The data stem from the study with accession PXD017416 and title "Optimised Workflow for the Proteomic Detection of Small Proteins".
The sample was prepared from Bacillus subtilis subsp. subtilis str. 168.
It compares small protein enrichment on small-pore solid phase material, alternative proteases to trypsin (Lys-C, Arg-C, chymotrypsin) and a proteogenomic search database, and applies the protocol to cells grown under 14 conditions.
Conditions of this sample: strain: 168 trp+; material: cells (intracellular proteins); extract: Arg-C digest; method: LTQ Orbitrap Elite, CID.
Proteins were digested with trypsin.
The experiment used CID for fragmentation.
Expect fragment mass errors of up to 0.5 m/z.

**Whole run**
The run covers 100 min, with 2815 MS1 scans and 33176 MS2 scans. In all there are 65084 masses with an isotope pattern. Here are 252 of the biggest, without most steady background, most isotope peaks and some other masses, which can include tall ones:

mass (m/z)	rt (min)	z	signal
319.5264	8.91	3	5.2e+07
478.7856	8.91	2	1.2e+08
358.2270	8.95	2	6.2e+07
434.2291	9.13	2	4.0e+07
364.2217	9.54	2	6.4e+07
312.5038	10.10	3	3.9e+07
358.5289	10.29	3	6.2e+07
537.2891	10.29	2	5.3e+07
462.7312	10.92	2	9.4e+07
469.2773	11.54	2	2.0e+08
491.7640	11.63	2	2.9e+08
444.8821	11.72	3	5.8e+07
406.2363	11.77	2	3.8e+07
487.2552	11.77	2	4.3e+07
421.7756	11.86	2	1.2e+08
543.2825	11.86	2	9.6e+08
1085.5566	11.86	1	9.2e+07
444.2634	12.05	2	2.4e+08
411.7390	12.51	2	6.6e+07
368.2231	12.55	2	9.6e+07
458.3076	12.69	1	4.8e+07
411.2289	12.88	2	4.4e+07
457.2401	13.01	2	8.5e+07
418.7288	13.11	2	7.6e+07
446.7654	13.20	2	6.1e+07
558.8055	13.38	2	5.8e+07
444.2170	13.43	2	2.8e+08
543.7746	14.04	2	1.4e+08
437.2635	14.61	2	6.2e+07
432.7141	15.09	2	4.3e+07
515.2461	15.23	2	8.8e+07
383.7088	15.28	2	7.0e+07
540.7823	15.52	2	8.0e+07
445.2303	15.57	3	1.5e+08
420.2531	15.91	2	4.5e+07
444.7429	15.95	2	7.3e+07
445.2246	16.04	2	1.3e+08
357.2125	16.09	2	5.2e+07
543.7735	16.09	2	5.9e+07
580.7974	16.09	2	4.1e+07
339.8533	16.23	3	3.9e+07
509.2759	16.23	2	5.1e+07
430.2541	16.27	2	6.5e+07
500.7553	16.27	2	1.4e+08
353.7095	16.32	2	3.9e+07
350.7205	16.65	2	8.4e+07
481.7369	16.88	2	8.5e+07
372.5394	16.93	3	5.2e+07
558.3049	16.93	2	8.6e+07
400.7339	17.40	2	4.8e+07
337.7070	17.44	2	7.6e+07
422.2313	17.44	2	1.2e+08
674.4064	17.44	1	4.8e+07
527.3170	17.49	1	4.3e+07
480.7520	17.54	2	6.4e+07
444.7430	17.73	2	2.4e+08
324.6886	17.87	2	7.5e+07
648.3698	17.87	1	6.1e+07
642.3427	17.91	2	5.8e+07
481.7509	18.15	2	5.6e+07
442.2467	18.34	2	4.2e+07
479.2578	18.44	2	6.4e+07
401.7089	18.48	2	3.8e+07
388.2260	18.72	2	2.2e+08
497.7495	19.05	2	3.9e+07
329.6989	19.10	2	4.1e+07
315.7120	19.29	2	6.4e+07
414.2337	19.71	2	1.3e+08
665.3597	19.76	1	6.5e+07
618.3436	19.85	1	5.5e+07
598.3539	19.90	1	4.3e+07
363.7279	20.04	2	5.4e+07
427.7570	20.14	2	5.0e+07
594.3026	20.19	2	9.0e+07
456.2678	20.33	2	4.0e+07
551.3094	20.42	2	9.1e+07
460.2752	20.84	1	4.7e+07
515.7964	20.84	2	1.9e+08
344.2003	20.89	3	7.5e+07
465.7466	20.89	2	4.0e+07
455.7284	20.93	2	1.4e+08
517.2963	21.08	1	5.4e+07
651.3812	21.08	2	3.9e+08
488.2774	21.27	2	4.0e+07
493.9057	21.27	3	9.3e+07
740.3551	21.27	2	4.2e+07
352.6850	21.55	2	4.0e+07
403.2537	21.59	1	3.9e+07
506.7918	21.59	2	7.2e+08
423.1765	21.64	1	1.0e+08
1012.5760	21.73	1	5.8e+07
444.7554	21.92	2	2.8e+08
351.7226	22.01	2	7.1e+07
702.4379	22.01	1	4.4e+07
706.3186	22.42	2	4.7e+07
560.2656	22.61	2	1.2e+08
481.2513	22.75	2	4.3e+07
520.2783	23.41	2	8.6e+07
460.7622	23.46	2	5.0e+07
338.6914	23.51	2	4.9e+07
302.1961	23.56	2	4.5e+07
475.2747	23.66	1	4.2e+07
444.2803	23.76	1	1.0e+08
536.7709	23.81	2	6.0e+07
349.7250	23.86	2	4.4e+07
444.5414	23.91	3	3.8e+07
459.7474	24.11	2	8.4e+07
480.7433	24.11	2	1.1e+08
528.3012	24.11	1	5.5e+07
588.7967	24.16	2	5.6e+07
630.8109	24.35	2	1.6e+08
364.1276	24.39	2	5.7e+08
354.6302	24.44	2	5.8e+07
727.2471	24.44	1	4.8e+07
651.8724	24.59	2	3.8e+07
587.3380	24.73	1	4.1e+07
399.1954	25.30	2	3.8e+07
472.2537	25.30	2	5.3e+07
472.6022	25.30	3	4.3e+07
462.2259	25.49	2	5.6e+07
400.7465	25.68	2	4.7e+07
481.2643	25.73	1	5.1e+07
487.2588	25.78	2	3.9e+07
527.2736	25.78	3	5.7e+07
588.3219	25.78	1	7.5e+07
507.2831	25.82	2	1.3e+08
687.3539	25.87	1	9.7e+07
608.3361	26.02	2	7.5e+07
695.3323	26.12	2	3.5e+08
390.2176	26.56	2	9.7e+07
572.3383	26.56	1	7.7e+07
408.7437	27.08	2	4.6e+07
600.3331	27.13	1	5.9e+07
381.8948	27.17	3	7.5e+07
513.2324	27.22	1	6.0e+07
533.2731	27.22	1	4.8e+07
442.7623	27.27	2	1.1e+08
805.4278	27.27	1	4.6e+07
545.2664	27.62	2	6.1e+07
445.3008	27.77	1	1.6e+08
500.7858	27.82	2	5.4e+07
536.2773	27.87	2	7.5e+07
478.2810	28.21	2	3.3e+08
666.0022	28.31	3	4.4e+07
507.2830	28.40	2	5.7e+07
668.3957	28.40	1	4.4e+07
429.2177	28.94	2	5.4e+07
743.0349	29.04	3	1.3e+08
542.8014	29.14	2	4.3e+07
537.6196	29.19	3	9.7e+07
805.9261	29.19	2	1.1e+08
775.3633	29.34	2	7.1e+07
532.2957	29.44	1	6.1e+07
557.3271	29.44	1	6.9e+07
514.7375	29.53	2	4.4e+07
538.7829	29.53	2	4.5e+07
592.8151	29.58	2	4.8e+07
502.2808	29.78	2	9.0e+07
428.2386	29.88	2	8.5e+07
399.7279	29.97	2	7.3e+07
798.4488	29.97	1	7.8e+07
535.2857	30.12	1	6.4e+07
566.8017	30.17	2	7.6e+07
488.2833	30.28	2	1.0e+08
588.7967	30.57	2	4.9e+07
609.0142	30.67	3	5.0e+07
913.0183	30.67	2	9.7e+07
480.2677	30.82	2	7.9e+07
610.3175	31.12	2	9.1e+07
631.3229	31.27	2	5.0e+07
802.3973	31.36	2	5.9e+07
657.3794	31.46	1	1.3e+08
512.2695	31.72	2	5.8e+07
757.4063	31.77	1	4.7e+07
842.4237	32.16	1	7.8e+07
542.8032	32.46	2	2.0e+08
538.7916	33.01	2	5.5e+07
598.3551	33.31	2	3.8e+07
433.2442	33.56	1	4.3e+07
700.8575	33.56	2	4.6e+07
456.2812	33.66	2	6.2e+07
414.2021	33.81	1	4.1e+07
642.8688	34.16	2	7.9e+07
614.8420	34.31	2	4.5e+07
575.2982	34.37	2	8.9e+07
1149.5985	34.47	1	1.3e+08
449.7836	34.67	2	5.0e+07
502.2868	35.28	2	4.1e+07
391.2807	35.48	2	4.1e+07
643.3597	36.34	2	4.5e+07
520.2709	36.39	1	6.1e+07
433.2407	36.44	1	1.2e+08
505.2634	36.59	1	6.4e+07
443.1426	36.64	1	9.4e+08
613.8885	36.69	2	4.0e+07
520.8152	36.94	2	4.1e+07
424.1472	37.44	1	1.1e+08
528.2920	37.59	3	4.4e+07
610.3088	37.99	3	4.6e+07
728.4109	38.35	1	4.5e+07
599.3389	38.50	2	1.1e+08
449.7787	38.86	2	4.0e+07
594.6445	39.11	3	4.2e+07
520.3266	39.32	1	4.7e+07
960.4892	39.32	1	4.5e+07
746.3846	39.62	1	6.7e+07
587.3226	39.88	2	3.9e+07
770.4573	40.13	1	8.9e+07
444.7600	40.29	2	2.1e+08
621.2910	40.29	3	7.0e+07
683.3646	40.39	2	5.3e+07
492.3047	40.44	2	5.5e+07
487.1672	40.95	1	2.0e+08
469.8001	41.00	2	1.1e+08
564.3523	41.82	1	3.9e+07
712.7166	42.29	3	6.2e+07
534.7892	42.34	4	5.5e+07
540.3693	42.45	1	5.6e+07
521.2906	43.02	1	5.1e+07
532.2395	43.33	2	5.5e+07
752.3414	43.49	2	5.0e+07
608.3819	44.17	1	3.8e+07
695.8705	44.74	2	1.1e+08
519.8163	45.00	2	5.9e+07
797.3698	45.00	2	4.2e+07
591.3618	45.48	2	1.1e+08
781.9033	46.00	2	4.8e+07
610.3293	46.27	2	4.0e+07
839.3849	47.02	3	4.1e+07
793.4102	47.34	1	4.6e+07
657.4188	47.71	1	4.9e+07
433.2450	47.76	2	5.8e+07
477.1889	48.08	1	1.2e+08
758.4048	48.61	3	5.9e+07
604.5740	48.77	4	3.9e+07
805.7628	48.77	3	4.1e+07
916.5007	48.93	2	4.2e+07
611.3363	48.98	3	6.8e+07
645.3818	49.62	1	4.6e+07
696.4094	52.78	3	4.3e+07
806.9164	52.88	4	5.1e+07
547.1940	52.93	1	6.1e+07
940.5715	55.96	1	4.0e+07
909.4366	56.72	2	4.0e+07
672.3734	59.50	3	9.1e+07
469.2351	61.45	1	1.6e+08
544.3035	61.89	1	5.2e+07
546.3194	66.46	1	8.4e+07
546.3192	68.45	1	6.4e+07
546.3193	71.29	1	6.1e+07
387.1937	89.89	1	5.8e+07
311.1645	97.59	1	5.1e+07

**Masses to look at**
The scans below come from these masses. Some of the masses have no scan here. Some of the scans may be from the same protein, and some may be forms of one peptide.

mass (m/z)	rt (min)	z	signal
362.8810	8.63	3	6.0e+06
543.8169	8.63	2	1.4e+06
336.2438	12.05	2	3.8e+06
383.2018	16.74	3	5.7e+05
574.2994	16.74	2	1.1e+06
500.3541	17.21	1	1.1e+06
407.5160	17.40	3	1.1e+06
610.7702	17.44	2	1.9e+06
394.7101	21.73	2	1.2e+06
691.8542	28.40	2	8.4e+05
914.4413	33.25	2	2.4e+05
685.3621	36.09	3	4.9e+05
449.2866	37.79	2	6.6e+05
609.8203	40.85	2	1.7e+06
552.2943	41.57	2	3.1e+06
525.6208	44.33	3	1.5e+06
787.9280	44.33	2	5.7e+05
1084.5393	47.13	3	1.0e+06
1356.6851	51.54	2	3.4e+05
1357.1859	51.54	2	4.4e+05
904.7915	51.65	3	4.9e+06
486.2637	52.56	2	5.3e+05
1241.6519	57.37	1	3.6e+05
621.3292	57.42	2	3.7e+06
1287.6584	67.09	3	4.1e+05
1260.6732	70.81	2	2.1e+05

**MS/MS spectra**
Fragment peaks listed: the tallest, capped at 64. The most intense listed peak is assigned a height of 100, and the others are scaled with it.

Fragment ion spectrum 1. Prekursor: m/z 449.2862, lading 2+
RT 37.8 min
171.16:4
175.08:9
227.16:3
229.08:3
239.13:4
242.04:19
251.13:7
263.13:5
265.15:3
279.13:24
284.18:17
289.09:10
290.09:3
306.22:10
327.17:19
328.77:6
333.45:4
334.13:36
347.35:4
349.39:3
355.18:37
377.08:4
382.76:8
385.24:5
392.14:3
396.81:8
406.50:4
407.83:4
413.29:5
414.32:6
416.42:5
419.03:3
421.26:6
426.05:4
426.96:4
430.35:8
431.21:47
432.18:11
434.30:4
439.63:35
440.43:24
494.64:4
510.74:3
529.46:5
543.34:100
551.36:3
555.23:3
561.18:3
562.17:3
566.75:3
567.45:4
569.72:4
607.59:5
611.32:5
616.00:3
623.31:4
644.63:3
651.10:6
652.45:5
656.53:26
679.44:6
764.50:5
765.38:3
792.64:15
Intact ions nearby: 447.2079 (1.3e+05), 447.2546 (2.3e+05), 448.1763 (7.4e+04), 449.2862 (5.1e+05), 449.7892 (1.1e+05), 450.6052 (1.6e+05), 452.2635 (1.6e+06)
Peak labels:
ion	m/z
b3	242.04
a4	327.17
y3	347.35
b4	355.18
b5-H2O	434.30
y5	543.34
b6	551.36
y6	656.53
b7	679.44
b8	792.64
Proposed sequence: AGILPVKIS - 90%

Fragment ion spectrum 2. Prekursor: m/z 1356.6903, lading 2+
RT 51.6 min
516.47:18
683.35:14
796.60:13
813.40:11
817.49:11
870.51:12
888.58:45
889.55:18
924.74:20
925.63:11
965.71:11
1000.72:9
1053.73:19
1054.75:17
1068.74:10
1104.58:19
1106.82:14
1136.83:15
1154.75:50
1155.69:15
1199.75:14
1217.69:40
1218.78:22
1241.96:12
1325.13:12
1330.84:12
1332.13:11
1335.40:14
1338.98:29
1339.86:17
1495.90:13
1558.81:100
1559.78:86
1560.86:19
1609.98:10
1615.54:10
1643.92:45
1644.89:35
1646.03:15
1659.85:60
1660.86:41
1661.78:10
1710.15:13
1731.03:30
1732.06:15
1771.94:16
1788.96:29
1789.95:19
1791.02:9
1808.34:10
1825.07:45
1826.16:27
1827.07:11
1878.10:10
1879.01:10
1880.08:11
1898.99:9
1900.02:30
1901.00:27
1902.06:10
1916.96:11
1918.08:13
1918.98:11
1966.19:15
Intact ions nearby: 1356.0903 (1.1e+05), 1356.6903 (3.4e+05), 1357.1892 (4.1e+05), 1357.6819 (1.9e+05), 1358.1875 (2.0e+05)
Peak labels:
ion	m/z
y4	516.47
b7	796.60
y7-H2O	870.51
y7	888.58
y7 iso1	889.55
b8	924.74
b8 iso1	925.63
b9	1053.73
y9	1104.58
b10-H2O or y19(2+)	1136.83
b10	1154.75
b10 iso1	1155.69
y10-H2O	1199.75
y10	1217.69
y10 iso1	1218.78
b13	1495.90
y13	1558.81
y13 iso1	1559.78
y14	1659.85
y14 iso1	1660.86
b15	1710.15
y15-NH3	1771.94
y15	1788.96
y15 iso1	1789.95
b16	1825.07
b16 iso1	1826.16
y16-H2O	1898.99
y16	1916.96
y16 iso1	1918.08
Proposed sequence: KQIAELLQETPEDITDQEDLLDR - 99%

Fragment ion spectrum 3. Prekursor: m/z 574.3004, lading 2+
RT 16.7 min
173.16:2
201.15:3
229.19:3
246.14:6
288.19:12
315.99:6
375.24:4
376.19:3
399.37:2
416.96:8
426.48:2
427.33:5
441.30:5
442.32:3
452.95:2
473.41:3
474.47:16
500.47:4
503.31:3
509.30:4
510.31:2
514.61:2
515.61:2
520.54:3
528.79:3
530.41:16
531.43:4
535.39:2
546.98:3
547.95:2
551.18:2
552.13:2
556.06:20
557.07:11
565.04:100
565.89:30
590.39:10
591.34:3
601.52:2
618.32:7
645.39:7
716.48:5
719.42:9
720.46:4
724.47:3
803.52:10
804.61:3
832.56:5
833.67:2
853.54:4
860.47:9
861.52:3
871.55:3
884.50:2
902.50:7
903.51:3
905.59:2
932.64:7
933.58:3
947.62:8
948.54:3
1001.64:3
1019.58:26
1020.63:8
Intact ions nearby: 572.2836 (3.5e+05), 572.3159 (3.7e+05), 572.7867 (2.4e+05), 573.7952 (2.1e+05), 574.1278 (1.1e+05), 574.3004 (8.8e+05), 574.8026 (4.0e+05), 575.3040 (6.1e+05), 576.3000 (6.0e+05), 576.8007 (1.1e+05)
Peak labels:
ion	m/z
y2	288.19
y3-H2O	399.37
b5	503.31
y4	530.41
y4 iso1	531.43
p-H2O(2+)	565.04
a6	590.39
b6	618.32
y5	645.39
y6	716.48
y7	803.52
y7 iso1	804.61
b8	860.47
b8 iso1	861.52
y9-H2O	1001.64
y9	1019.58
y9 iso1	1020.63
Proposed sequence: KSESADLELR - 99%

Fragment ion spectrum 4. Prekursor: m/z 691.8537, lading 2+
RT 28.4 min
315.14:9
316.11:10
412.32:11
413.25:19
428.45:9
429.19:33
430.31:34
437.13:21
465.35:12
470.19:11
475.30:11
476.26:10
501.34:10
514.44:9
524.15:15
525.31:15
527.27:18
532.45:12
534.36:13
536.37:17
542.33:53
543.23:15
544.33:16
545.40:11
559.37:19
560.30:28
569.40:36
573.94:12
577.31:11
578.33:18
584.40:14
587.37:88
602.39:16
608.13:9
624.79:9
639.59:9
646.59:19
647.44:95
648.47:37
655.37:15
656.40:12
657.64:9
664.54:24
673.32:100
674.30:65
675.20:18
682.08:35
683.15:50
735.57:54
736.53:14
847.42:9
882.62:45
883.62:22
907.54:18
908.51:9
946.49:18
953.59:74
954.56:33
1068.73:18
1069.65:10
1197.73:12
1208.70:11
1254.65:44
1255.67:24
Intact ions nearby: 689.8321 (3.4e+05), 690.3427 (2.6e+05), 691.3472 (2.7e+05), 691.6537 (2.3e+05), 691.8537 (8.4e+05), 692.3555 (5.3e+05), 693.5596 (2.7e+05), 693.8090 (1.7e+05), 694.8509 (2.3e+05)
Peak labels:
ion	m/z
b3	315.14
b4-H2O	412.32
b4-NH3	413.25
b4	430.31
b5	501.34
y4	536.37
y5-NH3	647.44
y5	664.54
p-H2O(2+)	683.15
y6	735.57
y6 iso1	736.53
b8	847.42
y7	882.62
y7 iso1	883.62
b9	946.49
y8	953.59
y8 iso1	954.56
y9	1068.73
y9 iso1	1069.65
y10	1197.73
b11	1208.70
y11	1254.65
y11 iso1	1255.67
Proposed sequence: KGEDAFAQVYVR - 99%

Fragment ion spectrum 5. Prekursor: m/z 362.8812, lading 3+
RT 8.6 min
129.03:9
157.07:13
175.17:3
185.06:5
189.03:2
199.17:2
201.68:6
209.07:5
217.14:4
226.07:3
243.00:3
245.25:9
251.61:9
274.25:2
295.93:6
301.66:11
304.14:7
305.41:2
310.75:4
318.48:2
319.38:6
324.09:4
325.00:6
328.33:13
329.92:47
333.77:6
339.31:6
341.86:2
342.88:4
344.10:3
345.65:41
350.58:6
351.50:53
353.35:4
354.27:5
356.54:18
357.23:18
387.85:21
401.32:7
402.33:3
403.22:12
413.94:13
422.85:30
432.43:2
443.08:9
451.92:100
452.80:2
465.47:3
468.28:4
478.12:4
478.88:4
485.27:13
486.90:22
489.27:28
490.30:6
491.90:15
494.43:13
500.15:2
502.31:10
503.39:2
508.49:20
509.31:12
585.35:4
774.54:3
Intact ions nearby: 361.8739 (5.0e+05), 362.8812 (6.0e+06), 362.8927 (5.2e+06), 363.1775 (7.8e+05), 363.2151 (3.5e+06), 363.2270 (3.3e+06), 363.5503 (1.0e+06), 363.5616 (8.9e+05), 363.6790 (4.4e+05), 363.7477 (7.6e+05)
Peak labels:
ion	m/z
y1-H2O	157.07
y1	175.17
y4(2+)	245.25
y5(2+)	301.66
y2	304.14
b6(2+)	328.33
p-H2O(3+)	357.23
y7-H2O(2+)	413.94
y7(2+)	422.85
b4	485.27
y8(2+)	486.90
y4	489.27
y4 iso1	490.30
Proposed sequence: NKEIIGKER - 99%

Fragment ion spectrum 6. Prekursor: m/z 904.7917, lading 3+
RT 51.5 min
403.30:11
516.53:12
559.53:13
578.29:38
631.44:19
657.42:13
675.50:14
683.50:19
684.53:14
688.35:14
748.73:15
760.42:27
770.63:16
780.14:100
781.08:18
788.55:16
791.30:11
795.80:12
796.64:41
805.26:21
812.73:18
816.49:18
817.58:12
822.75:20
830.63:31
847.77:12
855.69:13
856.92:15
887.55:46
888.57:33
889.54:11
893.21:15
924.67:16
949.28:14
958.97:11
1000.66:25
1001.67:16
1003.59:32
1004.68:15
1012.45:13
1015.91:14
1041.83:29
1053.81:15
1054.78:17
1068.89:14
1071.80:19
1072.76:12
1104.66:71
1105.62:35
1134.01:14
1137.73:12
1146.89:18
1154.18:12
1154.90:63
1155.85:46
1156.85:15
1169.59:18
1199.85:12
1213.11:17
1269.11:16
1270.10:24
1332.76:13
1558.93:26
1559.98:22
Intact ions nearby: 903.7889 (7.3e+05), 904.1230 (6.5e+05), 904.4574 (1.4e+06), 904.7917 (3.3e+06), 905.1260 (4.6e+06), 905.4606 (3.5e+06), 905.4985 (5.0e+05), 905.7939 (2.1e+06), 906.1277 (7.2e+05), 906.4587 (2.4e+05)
The same neutral mass as scan 2, in a different charge state and at about the same time. The peaks in common include that scan's b7, b8, b9, b10, y4, y7, y9 and y13.
Peak labels:
ion	m/z
y3	403.30
y4	516.53
b10(2+)	578.29
y5	631.44
b6	683.50
b13(2+)	748.73
y6	760.42
y13(2+)	780.14
b7	796.64
b14(2+)	805.26
y14(2+)	830.63
b15(2+)	855.69
y7	888.57
y7 iso1	889.54
b8	924.67
y16(2+)	958.97
y8	1003.59
y8 iso1	1004.68
y17(2+)	1015.91
b18(2+)	1041.83
b9	1053.81
y9	1104.66
y9 iso1	1105.62
b10-NH3	1137.73
b20-H2O(2+)	1146.89
b10	1154.90
y11	1332.76
y13	1558.93
y13 iso1	1559.98
Proposed sequence: KQIAELLQETPEDITDQEDLLDR - 99%

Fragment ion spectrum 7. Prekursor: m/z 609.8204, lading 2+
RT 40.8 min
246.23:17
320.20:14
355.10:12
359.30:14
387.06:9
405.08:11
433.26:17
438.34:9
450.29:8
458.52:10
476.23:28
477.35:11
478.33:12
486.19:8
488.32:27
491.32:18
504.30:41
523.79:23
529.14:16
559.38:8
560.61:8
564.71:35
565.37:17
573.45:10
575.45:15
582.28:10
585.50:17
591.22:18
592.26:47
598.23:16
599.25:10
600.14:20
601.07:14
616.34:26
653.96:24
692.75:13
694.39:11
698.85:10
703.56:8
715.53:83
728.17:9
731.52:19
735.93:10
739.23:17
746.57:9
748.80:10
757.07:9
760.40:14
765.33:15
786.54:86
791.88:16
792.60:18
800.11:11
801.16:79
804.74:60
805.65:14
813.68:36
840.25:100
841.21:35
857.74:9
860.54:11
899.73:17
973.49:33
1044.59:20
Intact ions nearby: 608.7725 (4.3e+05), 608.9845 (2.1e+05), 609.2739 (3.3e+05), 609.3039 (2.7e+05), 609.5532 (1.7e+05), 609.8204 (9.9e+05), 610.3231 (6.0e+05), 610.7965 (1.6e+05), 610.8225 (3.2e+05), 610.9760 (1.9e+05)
Peak labels:
ion	m/z
y2	246.23
b3	320.20
y3	359.30
b4	433.26
y8(2+)	450.29
b5-H2O	486.19
y4	488.32
b5	504.30
y5	616.34
a7	703.56
y6	715.53
b7	731.52
y7	786.54
b8	860.54
y8	899.73
b9	973.49
b10	1044.59
Proposed sequence: GDFLAVQEIAR - 90%

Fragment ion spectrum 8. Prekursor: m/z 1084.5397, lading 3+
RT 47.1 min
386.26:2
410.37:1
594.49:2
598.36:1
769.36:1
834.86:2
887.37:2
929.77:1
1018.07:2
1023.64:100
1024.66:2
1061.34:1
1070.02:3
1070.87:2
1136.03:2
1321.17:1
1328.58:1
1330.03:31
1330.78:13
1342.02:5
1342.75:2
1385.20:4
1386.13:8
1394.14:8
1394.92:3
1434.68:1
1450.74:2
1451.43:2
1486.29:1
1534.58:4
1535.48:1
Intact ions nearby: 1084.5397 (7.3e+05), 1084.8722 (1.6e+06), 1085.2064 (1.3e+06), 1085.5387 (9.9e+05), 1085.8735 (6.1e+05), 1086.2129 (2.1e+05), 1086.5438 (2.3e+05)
Peak labels:
ion	m/z
b6	594.49
y14(2+)	834.86
y27(3+)	1023.64
y19(2+)	1070.02
y23(2+)	1330.03
y24(2+)	1394.14
y27(2+)	1534.58
Proposed sequence: AIPAIQPYQMPTASDMPQNKVSWVPDPNR - 90%

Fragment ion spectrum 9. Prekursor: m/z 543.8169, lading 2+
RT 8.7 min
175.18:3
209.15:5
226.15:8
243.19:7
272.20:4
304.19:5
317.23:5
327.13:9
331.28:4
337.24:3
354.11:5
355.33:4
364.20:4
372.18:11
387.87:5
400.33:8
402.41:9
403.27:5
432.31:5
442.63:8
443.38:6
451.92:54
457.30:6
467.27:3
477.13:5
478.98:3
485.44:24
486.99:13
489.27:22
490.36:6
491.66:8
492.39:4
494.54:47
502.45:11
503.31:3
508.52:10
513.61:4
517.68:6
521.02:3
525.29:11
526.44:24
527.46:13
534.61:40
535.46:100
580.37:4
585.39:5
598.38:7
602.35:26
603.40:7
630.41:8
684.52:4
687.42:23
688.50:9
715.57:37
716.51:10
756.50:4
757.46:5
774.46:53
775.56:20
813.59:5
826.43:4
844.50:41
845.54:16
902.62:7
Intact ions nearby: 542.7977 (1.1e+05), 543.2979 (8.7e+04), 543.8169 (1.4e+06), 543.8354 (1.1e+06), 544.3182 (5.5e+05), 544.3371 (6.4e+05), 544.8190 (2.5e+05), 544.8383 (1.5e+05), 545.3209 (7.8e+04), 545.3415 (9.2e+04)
The same neutral mass as scan 5, at another charge and at about the same time. Shared peaks include that scan's y1, y2, y4 and y8(2+).
Peak labels:
ion	m/z
y1	175.18
b2-NH3	226.15
b2	243.19
y2	304.19
b3-H2O	354.11
b3	372.18
y3	432.31
b4-H2O	467.27
y8(2+)	486.99
y4	489.27
y4 iso1	490.36
p-H2O(2+)	534.61
b5-H2O	580.37
y5-NH3	585.39
b5	598.38
y5	602.35
y5 iso1	603.40
y6	715.57
y6 iso1	716.51
y7-H2O	826.43
y7	844.50
y7 iso1	845.54
Proposed sequence: NKEIIGKER - 99%

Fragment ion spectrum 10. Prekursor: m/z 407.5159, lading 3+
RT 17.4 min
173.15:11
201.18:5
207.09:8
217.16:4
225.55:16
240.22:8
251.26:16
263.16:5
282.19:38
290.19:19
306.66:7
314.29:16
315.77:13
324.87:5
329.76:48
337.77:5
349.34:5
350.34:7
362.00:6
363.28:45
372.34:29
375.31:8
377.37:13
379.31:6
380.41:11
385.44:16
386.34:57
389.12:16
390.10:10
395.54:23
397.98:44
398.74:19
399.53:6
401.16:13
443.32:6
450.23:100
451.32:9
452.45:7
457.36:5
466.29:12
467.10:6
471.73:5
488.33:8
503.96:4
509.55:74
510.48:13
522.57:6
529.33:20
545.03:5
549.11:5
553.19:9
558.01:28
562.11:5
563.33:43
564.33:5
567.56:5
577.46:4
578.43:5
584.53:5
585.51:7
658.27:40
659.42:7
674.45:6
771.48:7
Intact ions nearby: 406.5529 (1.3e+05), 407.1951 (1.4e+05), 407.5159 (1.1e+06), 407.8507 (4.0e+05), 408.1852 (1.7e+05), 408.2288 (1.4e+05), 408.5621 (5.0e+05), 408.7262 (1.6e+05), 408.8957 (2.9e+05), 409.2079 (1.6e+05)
Peak labels:
ion	m/z
y4(2+)	282.19
y2	290.19
b5(2+)	329.76
b6-H2O(2+)	377.37
b6(2+)	386.34
y3	450.23
y3 iso1	451.32
b7(2+)	466.29
b4 or y8(2+)	529.33
y4	563.33
y4 iso1	564.33
b5	658.27
b5 iso1	659.42
b6	771.48
Proposed sequence: YHEVELC(+57.02)DR - 95%

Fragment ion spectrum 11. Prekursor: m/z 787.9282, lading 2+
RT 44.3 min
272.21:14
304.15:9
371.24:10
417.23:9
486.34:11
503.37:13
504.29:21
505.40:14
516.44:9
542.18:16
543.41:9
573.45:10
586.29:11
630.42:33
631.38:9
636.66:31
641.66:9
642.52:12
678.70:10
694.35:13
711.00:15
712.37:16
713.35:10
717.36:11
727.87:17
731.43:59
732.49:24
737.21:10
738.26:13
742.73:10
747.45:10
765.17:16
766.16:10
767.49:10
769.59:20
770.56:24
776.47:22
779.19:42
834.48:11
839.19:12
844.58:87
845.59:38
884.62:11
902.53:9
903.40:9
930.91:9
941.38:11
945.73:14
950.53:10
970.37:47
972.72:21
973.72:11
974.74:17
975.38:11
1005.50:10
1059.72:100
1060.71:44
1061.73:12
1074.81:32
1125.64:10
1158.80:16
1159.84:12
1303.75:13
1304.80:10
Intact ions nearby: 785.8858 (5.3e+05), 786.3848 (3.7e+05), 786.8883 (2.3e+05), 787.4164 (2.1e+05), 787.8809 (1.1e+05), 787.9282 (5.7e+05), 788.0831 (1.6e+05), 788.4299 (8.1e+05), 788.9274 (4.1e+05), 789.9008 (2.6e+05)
Peak labels:
ion	m/z
y2	272.21
b3	304.15
y3	371.24
b4	417.23
b5	516.44
y5	573.45
y6	630.42
y6 iso1	631.38
y12(2+)	636.66
y7	731.43
y7 iso1	732.49
p-H2O(2+)	779.19
y8	844.58
y8 iso1	845.59
b9	945.73
y9	972.72
y9 iso1	973.72
y10	1059.72
y10 iso1	1060.71
y11	1158.80
y11 iso1	1159.84
b13	1303.75
b13 iso1	1304.80
Proposed sequence: TSDLVSKLTGMAVPR - 99%

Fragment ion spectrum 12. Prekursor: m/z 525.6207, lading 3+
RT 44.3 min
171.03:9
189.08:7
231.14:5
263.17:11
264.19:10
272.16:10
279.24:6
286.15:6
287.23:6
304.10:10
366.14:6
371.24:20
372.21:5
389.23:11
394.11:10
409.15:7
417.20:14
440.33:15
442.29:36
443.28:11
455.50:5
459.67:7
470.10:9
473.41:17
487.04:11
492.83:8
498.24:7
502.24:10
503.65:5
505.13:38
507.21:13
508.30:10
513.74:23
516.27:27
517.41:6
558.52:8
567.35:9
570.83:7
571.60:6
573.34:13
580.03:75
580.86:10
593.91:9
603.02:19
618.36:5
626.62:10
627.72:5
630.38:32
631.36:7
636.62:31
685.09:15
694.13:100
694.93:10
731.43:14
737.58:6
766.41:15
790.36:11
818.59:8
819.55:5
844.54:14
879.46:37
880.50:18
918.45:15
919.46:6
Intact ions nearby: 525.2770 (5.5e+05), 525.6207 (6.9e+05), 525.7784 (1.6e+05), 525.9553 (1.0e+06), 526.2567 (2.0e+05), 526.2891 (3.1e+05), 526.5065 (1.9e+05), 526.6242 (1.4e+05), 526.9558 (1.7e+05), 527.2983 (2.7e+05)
Same neutral mass as scan 11, at another charge and at about the same time. The peaks in common include that scan's b3, b4, b5, y2, y3, y5, y6 and y12(2+).
Peak labels:
ion	m/z
b2-H2O	171.03
b2	189.08
y2	272.16
b3-H2O	286.15
b3	304.10
y3	371.24
y3 iso1	372.21
a4	389.23
b4	417.20
y4	442.29
y4 iso1	443.28
b9(2+)	473.41
y9(2+)	487.04
b10-H2O(2+)	492.83
b5-H2O	498.24
b5	516.27
b5 iso1	517.41
b11-H2O(2+)	558.52
b11(2+)	567.35
y11-H2O(2+)	570.83
y5	573.34
y11(2+)	580.03
b12-H2O(2+)	593.91
b12(2+)	603.02
y6	630.38
y6 iso1	631.36
y12(2+)	636.62
y13-H2O(2+)	685.09
y13(2+)	694.13
y7 or b7	731.43
y14(2+)	737.58
y8 or b8	844.54
Proposed sequence: TSDLVSKLTGMAVPR - 99%

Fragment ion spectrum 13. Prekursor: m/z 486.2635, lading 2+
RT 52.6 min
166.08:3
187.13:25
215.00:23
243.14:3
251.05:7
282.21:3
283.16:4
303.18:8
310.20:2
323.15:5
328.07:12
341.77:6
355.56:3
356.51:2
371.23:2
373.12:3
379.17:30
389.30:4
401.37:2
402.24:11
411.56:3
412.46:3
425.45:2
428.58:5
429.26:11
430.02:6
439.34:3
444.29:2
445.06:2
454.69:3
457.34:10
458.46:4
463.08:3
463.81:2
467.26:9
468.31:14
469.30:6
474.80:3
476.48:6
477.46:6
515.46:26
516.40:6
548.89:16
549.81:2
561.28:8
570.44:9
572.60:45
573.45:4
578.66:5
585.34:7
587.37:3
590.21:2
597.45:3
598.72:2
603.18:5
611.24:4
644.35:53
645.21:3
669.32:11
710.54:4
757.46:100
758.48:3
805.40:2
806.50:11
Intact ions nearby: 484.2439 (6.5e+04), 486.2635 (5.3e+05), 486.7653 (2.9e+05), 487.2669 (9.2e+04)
Peak labels:
ion	m/z
y1	166.08
a2	187.13
b2	215.00
y2	303.18
b3-H2O	310.20
b3	328.07
y6(2+)	379.17
y3	402.24
b4-H2O	439.34
b4	457.34
y4	515.46
y4 iso1	516.40
b5	570.44
y5	644.35
y5 iso1	645.21
b6	669.32
y6	757.46
y6 iso1	758.48
b7	806.50
Proposed sequence: DVIEIVHF - 99%

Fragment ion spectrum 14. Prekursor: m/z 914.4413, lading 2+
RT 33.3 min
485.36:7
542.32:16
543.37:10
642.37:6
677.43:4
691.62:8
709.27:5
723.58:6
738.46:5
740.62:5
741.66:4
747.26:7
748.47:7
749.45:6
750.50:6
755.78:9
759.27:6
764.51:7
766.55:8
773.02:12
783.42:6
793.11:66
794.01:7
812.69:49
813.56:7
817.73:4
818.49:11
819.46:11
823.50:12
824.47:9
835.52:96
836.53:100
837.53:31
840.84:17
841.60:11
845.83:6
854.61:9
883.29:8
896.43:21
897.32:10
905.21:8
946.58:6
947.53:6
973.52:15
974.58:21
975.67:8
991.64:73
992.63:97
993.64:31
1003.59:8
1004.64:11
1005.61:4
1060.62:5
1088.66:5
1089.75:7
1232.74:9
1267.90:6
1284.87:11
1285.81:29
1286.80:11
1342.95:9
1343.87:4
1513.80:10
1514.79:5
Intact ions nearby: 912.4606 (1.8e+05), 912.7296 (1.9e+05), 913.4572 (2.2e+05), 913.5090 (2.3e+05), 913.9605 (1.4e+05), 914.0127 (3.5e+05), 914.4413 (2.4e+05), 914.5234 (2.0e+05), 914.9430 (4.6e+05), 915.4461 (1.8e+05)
Peak labels: no assignments
Proposed sequence: unknown

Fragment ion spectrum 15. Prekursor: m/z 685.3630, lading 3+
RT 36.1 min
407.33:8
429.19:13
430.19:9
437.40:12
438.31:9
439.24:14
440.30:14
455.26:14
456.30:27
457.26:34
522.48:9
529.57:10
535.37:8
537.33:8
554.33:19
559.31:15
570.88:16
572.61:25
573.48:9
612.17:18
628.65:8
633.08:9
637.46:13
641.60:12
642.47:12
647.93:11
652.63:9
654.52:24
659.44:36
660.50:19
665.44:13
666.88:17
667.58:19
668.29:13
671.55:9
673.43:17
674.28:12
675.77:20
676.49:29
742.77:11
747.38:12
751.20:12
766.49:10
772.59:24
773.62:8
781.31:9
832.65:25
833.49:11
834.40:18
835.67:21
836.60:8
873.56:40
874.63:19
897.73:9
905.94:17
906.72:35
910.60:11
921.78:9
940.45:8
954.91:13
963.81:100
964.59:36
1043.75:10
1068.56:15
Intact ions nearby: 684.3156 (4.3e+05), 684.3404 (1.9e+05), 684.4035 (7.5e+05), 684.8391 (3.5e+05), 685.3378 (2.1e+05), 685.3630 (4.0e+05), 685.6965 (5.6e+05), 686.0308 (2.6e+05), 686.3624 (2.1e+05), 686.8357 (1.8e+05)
Peak labels:
ion	m/z
y9(2+)	522.48
b4-NH3	537.33
b4	554.33
y11(2+)	637.46
y5	659.44
y5 iso1	660.50
y13(2+)	751.20
y6	772.59
y6 iso1	773.62
b6	781.31
y14(2+)	832.65
y7	873.56
y7 iso1	874.63
y15(2+)	905.94
b7	910.60
b16(2+)	940.45
y16(2+)	963.81
y9	1043.75
b9	1068.56
Proposed sequence: KDFYQVETGITLNEIKR - 99%

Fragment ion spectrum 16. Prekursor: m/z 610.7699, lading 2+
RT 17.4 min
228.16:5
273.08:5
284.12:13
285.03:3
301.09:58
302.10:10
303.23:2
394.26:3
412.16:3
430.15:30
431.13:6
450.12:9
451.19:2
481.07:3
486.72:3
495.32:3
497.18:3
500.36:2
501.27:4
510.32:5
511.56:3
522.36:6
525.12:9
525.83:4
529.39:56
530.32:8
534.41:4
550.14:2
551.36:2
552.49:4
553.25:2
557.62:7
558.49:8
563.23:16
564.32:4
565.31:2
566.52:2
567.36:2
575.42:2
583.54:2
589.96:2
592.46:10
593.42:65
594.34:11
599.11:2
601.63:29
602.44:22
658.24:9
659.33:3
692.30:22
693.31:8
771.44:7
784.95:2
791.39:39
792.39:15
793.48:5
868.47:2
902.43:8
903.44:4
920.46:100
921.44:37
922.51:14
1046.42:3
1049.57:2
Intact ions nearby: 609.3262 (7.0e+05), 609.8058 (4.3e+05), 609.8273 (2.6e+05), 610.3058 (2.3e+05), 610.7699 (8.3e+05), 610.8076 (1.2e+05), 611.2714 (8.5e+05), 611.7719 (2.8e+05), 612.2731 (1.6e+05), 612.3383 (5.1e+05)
Same neutral mass as scan 10, in a different charge state and at about the same time. The peaks in common include that scan's b5, b6, y3 and y4.
Peak labels:
ion	m/z
b2-NH3	284.12
b2	301.09
b3-H2O	412.16
b3	430.15
b3 iso1	431.13
y3	450.12
y3 iso1	451.19
a4	501.27
y8(2+)	529.39
y4	563.23
y4 iso1	564.32
p-H2O(2+)	601.63
b5	658.24
b5 iso1	659.33
y5	692.30
y5 iso1	693.31
b6	771.44
y6	791.39
y6 iso1	792.39
y7-H2O	902.43
y7	920.46
y7 iso1	921.44
b8	1046.42
Proposed sequence: YHEVELC(+57.02)DR - 99%

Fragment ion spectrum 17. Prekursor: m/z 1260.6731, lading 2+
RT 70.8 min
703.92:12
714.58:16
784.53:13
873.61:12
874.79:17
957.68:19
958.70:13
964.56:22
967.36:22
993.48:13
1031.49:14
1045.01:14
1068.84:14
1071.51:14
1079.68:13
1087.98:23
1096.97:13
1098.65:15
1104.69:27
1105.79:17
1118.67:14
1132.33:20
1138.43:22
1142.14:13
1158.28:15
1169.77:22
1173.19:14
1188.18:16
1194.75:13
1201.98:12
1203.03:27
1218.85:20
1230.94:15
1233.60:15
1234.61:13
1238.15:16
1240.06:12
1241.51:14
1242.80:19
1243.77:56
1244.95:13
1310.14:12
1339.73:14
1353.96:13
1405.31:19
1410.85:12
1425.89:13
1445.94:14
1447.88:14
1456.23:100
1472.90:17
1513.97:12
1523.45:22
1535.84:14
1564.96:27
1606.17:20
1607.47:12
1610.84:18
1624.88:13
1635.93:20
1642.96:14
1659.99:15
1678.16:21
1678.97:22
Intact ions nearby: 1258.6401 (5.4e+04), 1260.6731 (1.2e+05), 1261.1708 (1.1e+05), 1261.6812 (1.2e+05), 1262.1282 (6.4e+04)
Peak labels:
ion	m/z
y11	1218.85
y15-NH3	1642.96
y15	1659.99
Proposed sequence: GDFLAVQEIARTIKNC(+57.02)SVTGLAR with an M+1 precursor - 60%

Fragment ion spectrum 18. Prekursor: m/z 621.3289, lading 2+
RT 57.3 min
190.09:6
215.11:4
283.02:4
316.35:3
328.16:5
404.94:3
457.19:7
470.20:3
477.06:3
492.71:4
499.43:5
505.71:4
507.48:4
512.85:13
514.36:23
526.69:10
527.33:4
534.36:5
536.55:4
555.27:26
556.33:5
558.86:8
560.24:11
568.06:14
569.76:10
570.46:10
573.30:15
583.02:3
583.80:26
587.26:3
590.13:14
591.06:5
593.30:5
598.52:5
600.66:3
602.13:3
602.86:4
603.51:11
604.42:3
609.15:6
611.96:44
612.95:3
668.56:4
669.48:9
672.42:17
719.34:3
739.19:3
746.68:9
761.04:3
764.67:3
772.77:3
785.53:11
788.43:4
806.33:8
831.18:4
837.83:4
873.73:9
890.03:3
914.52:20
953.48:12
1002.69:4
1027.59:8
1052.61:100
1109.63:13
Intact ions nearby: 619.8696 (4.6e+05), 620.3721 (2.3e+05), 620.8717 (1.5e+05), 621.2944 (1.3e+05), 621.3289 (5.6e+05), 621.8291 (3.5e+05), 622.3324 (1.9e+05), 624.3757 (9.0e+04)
Compared with scan 13, this peptide measures about 270.13 Da heavier. The peaks in common include that scan's b2, b3, b4, b5, b6 and b7. Shifted by that mass: that scan's y2 to 573.30 (y6 here), y3 to 672.42 (y7 here), y4 to 785.53 (y8 here), y5 to 914.52 (y9 here), y6 to 1027.59 (y10 here).
Peak labels:
ion	m/z
y3	190.09
b2	215.11
b3	328.16
b4	457.19
y10(2+)	514.36
b5	570.46
y6	573.30
b11(2+)	583.80
p-H2O(2+)	611.96
b6	669.48
y7	672.42
y8	785.53
b7-H2O	788.43
b7	806.33
y9	914.52
b8	953.48
y10	1027.59
b9	1052.61
b10	1109.63
Proposed sequence: DVIEIVHFVGGG - 99%

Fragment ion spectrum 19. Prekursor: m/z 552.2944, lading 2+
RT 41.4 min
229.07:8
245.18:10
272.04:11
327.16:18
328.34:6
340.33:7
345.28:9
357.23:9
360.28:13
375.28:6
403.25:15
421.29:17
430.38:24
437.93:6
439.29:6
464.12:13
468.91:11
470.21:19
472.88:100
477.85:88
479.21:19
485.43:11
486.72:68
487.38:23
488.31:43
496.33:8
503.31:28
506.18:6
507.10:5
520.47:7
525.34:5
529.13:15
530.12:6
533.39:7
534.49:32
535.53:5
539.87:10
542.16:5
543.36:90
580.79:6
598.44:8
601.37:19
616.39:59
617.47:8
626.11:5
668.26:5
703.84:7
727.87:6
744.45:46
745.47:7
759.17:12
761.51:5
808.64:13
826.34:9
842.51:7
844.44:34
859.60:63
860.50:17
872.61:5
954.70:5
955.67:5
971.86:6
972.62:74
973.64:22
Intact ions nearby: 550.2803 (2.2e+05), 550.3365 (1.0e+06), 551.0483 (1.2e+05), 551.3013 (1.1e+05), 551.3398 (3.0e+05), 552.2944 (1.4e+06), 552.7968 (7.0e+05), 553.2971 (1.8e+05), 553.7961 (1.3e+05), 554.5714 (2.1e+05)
Peak labels:
ion	m/z
y2	245.18
b3-H2O	327.16
b3	345.28
y3	360.28
b8(2+)	430.38
b9(2+)	486.72
y4	488.31
b5	503.31
p-H2O(2+)	543.36
b6-H2O	598.44
y5	601.37
b6	616.39
b6 iso1	617.47
b7	744.45
b7 iso1	745.47
b8	859.60
y8	860.50
b9-NH3	955.67
b9	972.62
b9 iso1	973.64
Proposed sequence: KDTGTIQDLL - 90%

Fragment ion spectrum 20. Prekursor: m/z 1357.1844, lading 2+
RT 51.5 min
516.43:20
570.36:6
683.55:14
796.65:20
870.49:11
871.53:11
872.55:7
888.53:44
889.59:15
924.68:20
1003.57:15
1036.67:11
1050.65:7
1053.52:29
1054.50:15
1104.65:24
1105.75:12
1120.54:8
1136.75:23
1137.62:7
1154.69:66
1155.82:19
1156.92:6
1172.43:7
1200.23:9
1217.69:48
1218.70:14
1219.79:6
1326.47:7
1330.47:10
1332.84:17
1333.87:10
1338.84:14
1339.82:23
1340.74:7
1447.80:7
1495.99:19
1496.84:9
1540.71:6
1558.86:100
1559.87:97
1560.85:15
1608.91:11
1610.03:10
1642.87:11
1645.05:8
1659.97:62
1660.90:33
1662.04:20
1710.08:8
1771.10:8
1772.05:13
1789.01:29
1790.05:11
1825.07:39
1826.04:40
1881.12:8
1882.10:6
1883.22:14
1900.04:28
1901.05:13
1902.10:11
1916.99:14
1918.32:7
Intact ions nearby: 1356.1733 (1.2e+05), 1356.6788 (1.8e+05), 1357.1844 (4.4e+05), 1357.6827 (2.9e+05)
Peak labels:
ion	m/z
y4	516.43
b5	570.36
b6	683.55
b7	796.65
y7-H2O	870.49
y7-NH3	871.53
y7-NH3 iso1	872.55
y7	888.53
y7 iso1	889.59
b8	924.68
y8	1003.57
b9-NH3	1036.67
y9	1104.65
y9 iso1	1105.75
b10-H2O	1136.75
b10	1154.69
b10 iso1	1155.82
y20(2+)	1172.43
y10	1217.69
y10 iso1	1218.70
y11	1332.84
y11 iso1	1333.87
b13	1495.99
b13 iso1	1496.84
y13-H2O	1540.71
y13	1558.86
y13 iso1	1559.87
b14	1608.91
b14 iso1	1610.03
y14-NH3	1642.87
y14	1659.97
y14 iso1	1660.90
b15	1710.08
y15	1789.01
y15 iso1	1790.05
b16	1825.07
b16 iso1	1826.04
y16-NH3	1900.04
y16-NH3 iso1	1901.05
y16	1916.99
Proposed sequence: KQIAELLQETPEDITDQEDLLDR with an M+1 precursor - 99%

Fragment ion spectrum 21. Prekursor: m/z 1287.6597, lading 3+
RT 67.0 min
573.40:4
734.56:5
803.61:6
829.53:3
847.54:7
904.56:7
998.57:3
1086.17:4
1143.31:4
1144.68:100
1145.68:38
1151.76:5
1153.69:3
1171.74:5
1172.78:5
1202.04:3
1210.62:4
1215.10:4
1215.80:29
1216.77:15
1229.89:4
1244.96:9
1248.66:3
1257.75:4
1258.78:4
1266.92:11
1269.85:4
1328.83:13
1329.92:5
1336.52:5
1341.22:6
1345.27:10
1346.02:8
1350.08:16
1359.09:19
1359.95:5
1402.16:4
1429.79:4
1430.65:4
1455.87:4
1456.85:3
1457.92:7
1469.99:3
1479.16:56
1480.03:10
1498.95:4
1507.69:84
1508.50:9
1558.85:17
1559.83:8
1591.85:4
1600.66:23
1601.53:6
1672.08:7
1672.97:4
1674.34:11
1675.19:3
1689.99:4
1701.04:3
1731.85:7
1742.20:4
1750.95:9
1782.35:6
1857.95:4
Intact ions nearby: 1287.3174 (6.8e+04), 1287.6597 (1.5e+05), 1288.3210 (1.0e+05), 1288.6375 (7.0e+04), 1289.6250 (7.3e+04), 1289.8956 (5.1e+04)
Peak labels:
ion	m/z
y7	803.61
b7-H2O	829.53
b7	847.54
b8	904.56
y19(2+)	1086.17
b21-H2O(2+)	1143.31
y10	1144.68
y10 iso1	1145.68
b11-H2O	1153.69
b11	1171.74
b11 iso1	1172.78
y11	1215.80
y11 iso1	1216.77
y22(2+)	1244.96
y12	1328.83
y12 iso1	1329.92
y24(2+)	1346.02
b25(2+)	1359.09
y13	1457.92
y27(2+)	1479.16
y28-H2O(2+)	1498.95
y28(2+)	1507.69
y14	1558.85
y14 iso1	1559.83
y29(2+)	1600.66
y15	1672.08
y30(2+)	1674.34
b32(2+)	1750.95
b34(2+)	1857.95
Proposed sequence: ALLTDFWGPGLN(+0.98)SGPYEEKIITELAPEDDDLVLTK - 90%

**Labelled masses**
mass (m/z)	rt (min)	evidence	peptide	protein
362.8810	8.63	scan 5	NKEIIGKER	thiS
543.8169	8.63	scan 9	NKEIIGKER	thiS
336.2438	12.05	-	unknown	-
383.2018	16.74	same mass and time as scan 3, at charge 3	KSESADLELR	yfhB
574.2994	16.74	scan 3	KSESADLELR	yfhB
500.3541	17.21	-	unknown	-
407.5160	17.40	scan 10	YHEVELC(+57.02)DR	thiS
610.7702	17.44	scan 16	YHEVELC(+57.02)DR	thiS
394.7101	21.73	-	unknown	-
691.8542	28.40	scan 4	KGEDAFAQVYVR	leuA
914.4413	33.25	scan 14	unknown	-
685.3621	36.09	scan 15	KDFYQVETGITLNEIKR	leuA
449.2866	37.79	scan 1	AGILPVKIS	yfhB
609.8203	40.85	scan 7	GDFLAVQEIAR	leuA
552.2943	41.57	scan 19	KDTGTIQDLL	thiS
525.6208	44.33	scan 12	TSDLVSKLTGMAVPR	leuA
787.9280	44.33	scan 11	TSDLVSKLTGMAVPR	leuA
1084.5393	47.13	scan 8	AIPAIQPYQMPTASDMPQNKVSWVPDPNR	dhbB
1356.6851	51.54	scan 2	KQIAELLQETPEDITDQEDLLDR	dhbB
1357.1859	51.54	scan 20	KQIAELLQETPEDITDQEDLLDR with an M+1 precursor	dhbB
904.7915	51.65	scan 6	KQIAELLQETPEDITDQEDLLDR	dhbB
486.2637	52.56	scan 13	DVIEIVHF	thiS
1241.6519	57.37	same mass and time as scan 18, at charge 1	DVIEIVHFVGGG	thiS
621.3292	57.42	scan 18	DVIEIVHFVGGG	thiS
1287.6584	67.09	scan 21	ALLTDFWGPGLN(+0.98)SGPYEEKIITELAPEDDDLVLTK	dhbB
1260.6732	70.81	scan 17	GDFLAVQEIARTIKNC(+57.02)SVTGLAR with an M+1 precursor (uncertain)	leuA, if the peptide is right

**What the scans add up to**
- Scans 1 and 3: 2 peptides of Uncharacterized isomerase YfhB (yfhB, O31570). These scans cover residues 53-62 and 102-110 of its 293 residues.
- Scans 2, 6, 8, 20 and 21: 3 peptides of Isochorismatase (dhbB, P45743). These scans cover residues 2-30, 89-123 and 237-259 of its 312 residues.
- Scans 4, 7, 11, 12 and 15: 4 peptides of 2-isopropylmalate synthase (leuA, P94565). These scans cover residues 52-62, 251-282 and 457-468 of its 518 residues. Scan 17 may belong here too.
- Scans 5, 9, 10, 13, 16, 18 and 19: 5 peptides of Sulfur carrier protein ThiS (thiS, O31617). These scans cover residues 13-22 and 37-66 of its 66 residues.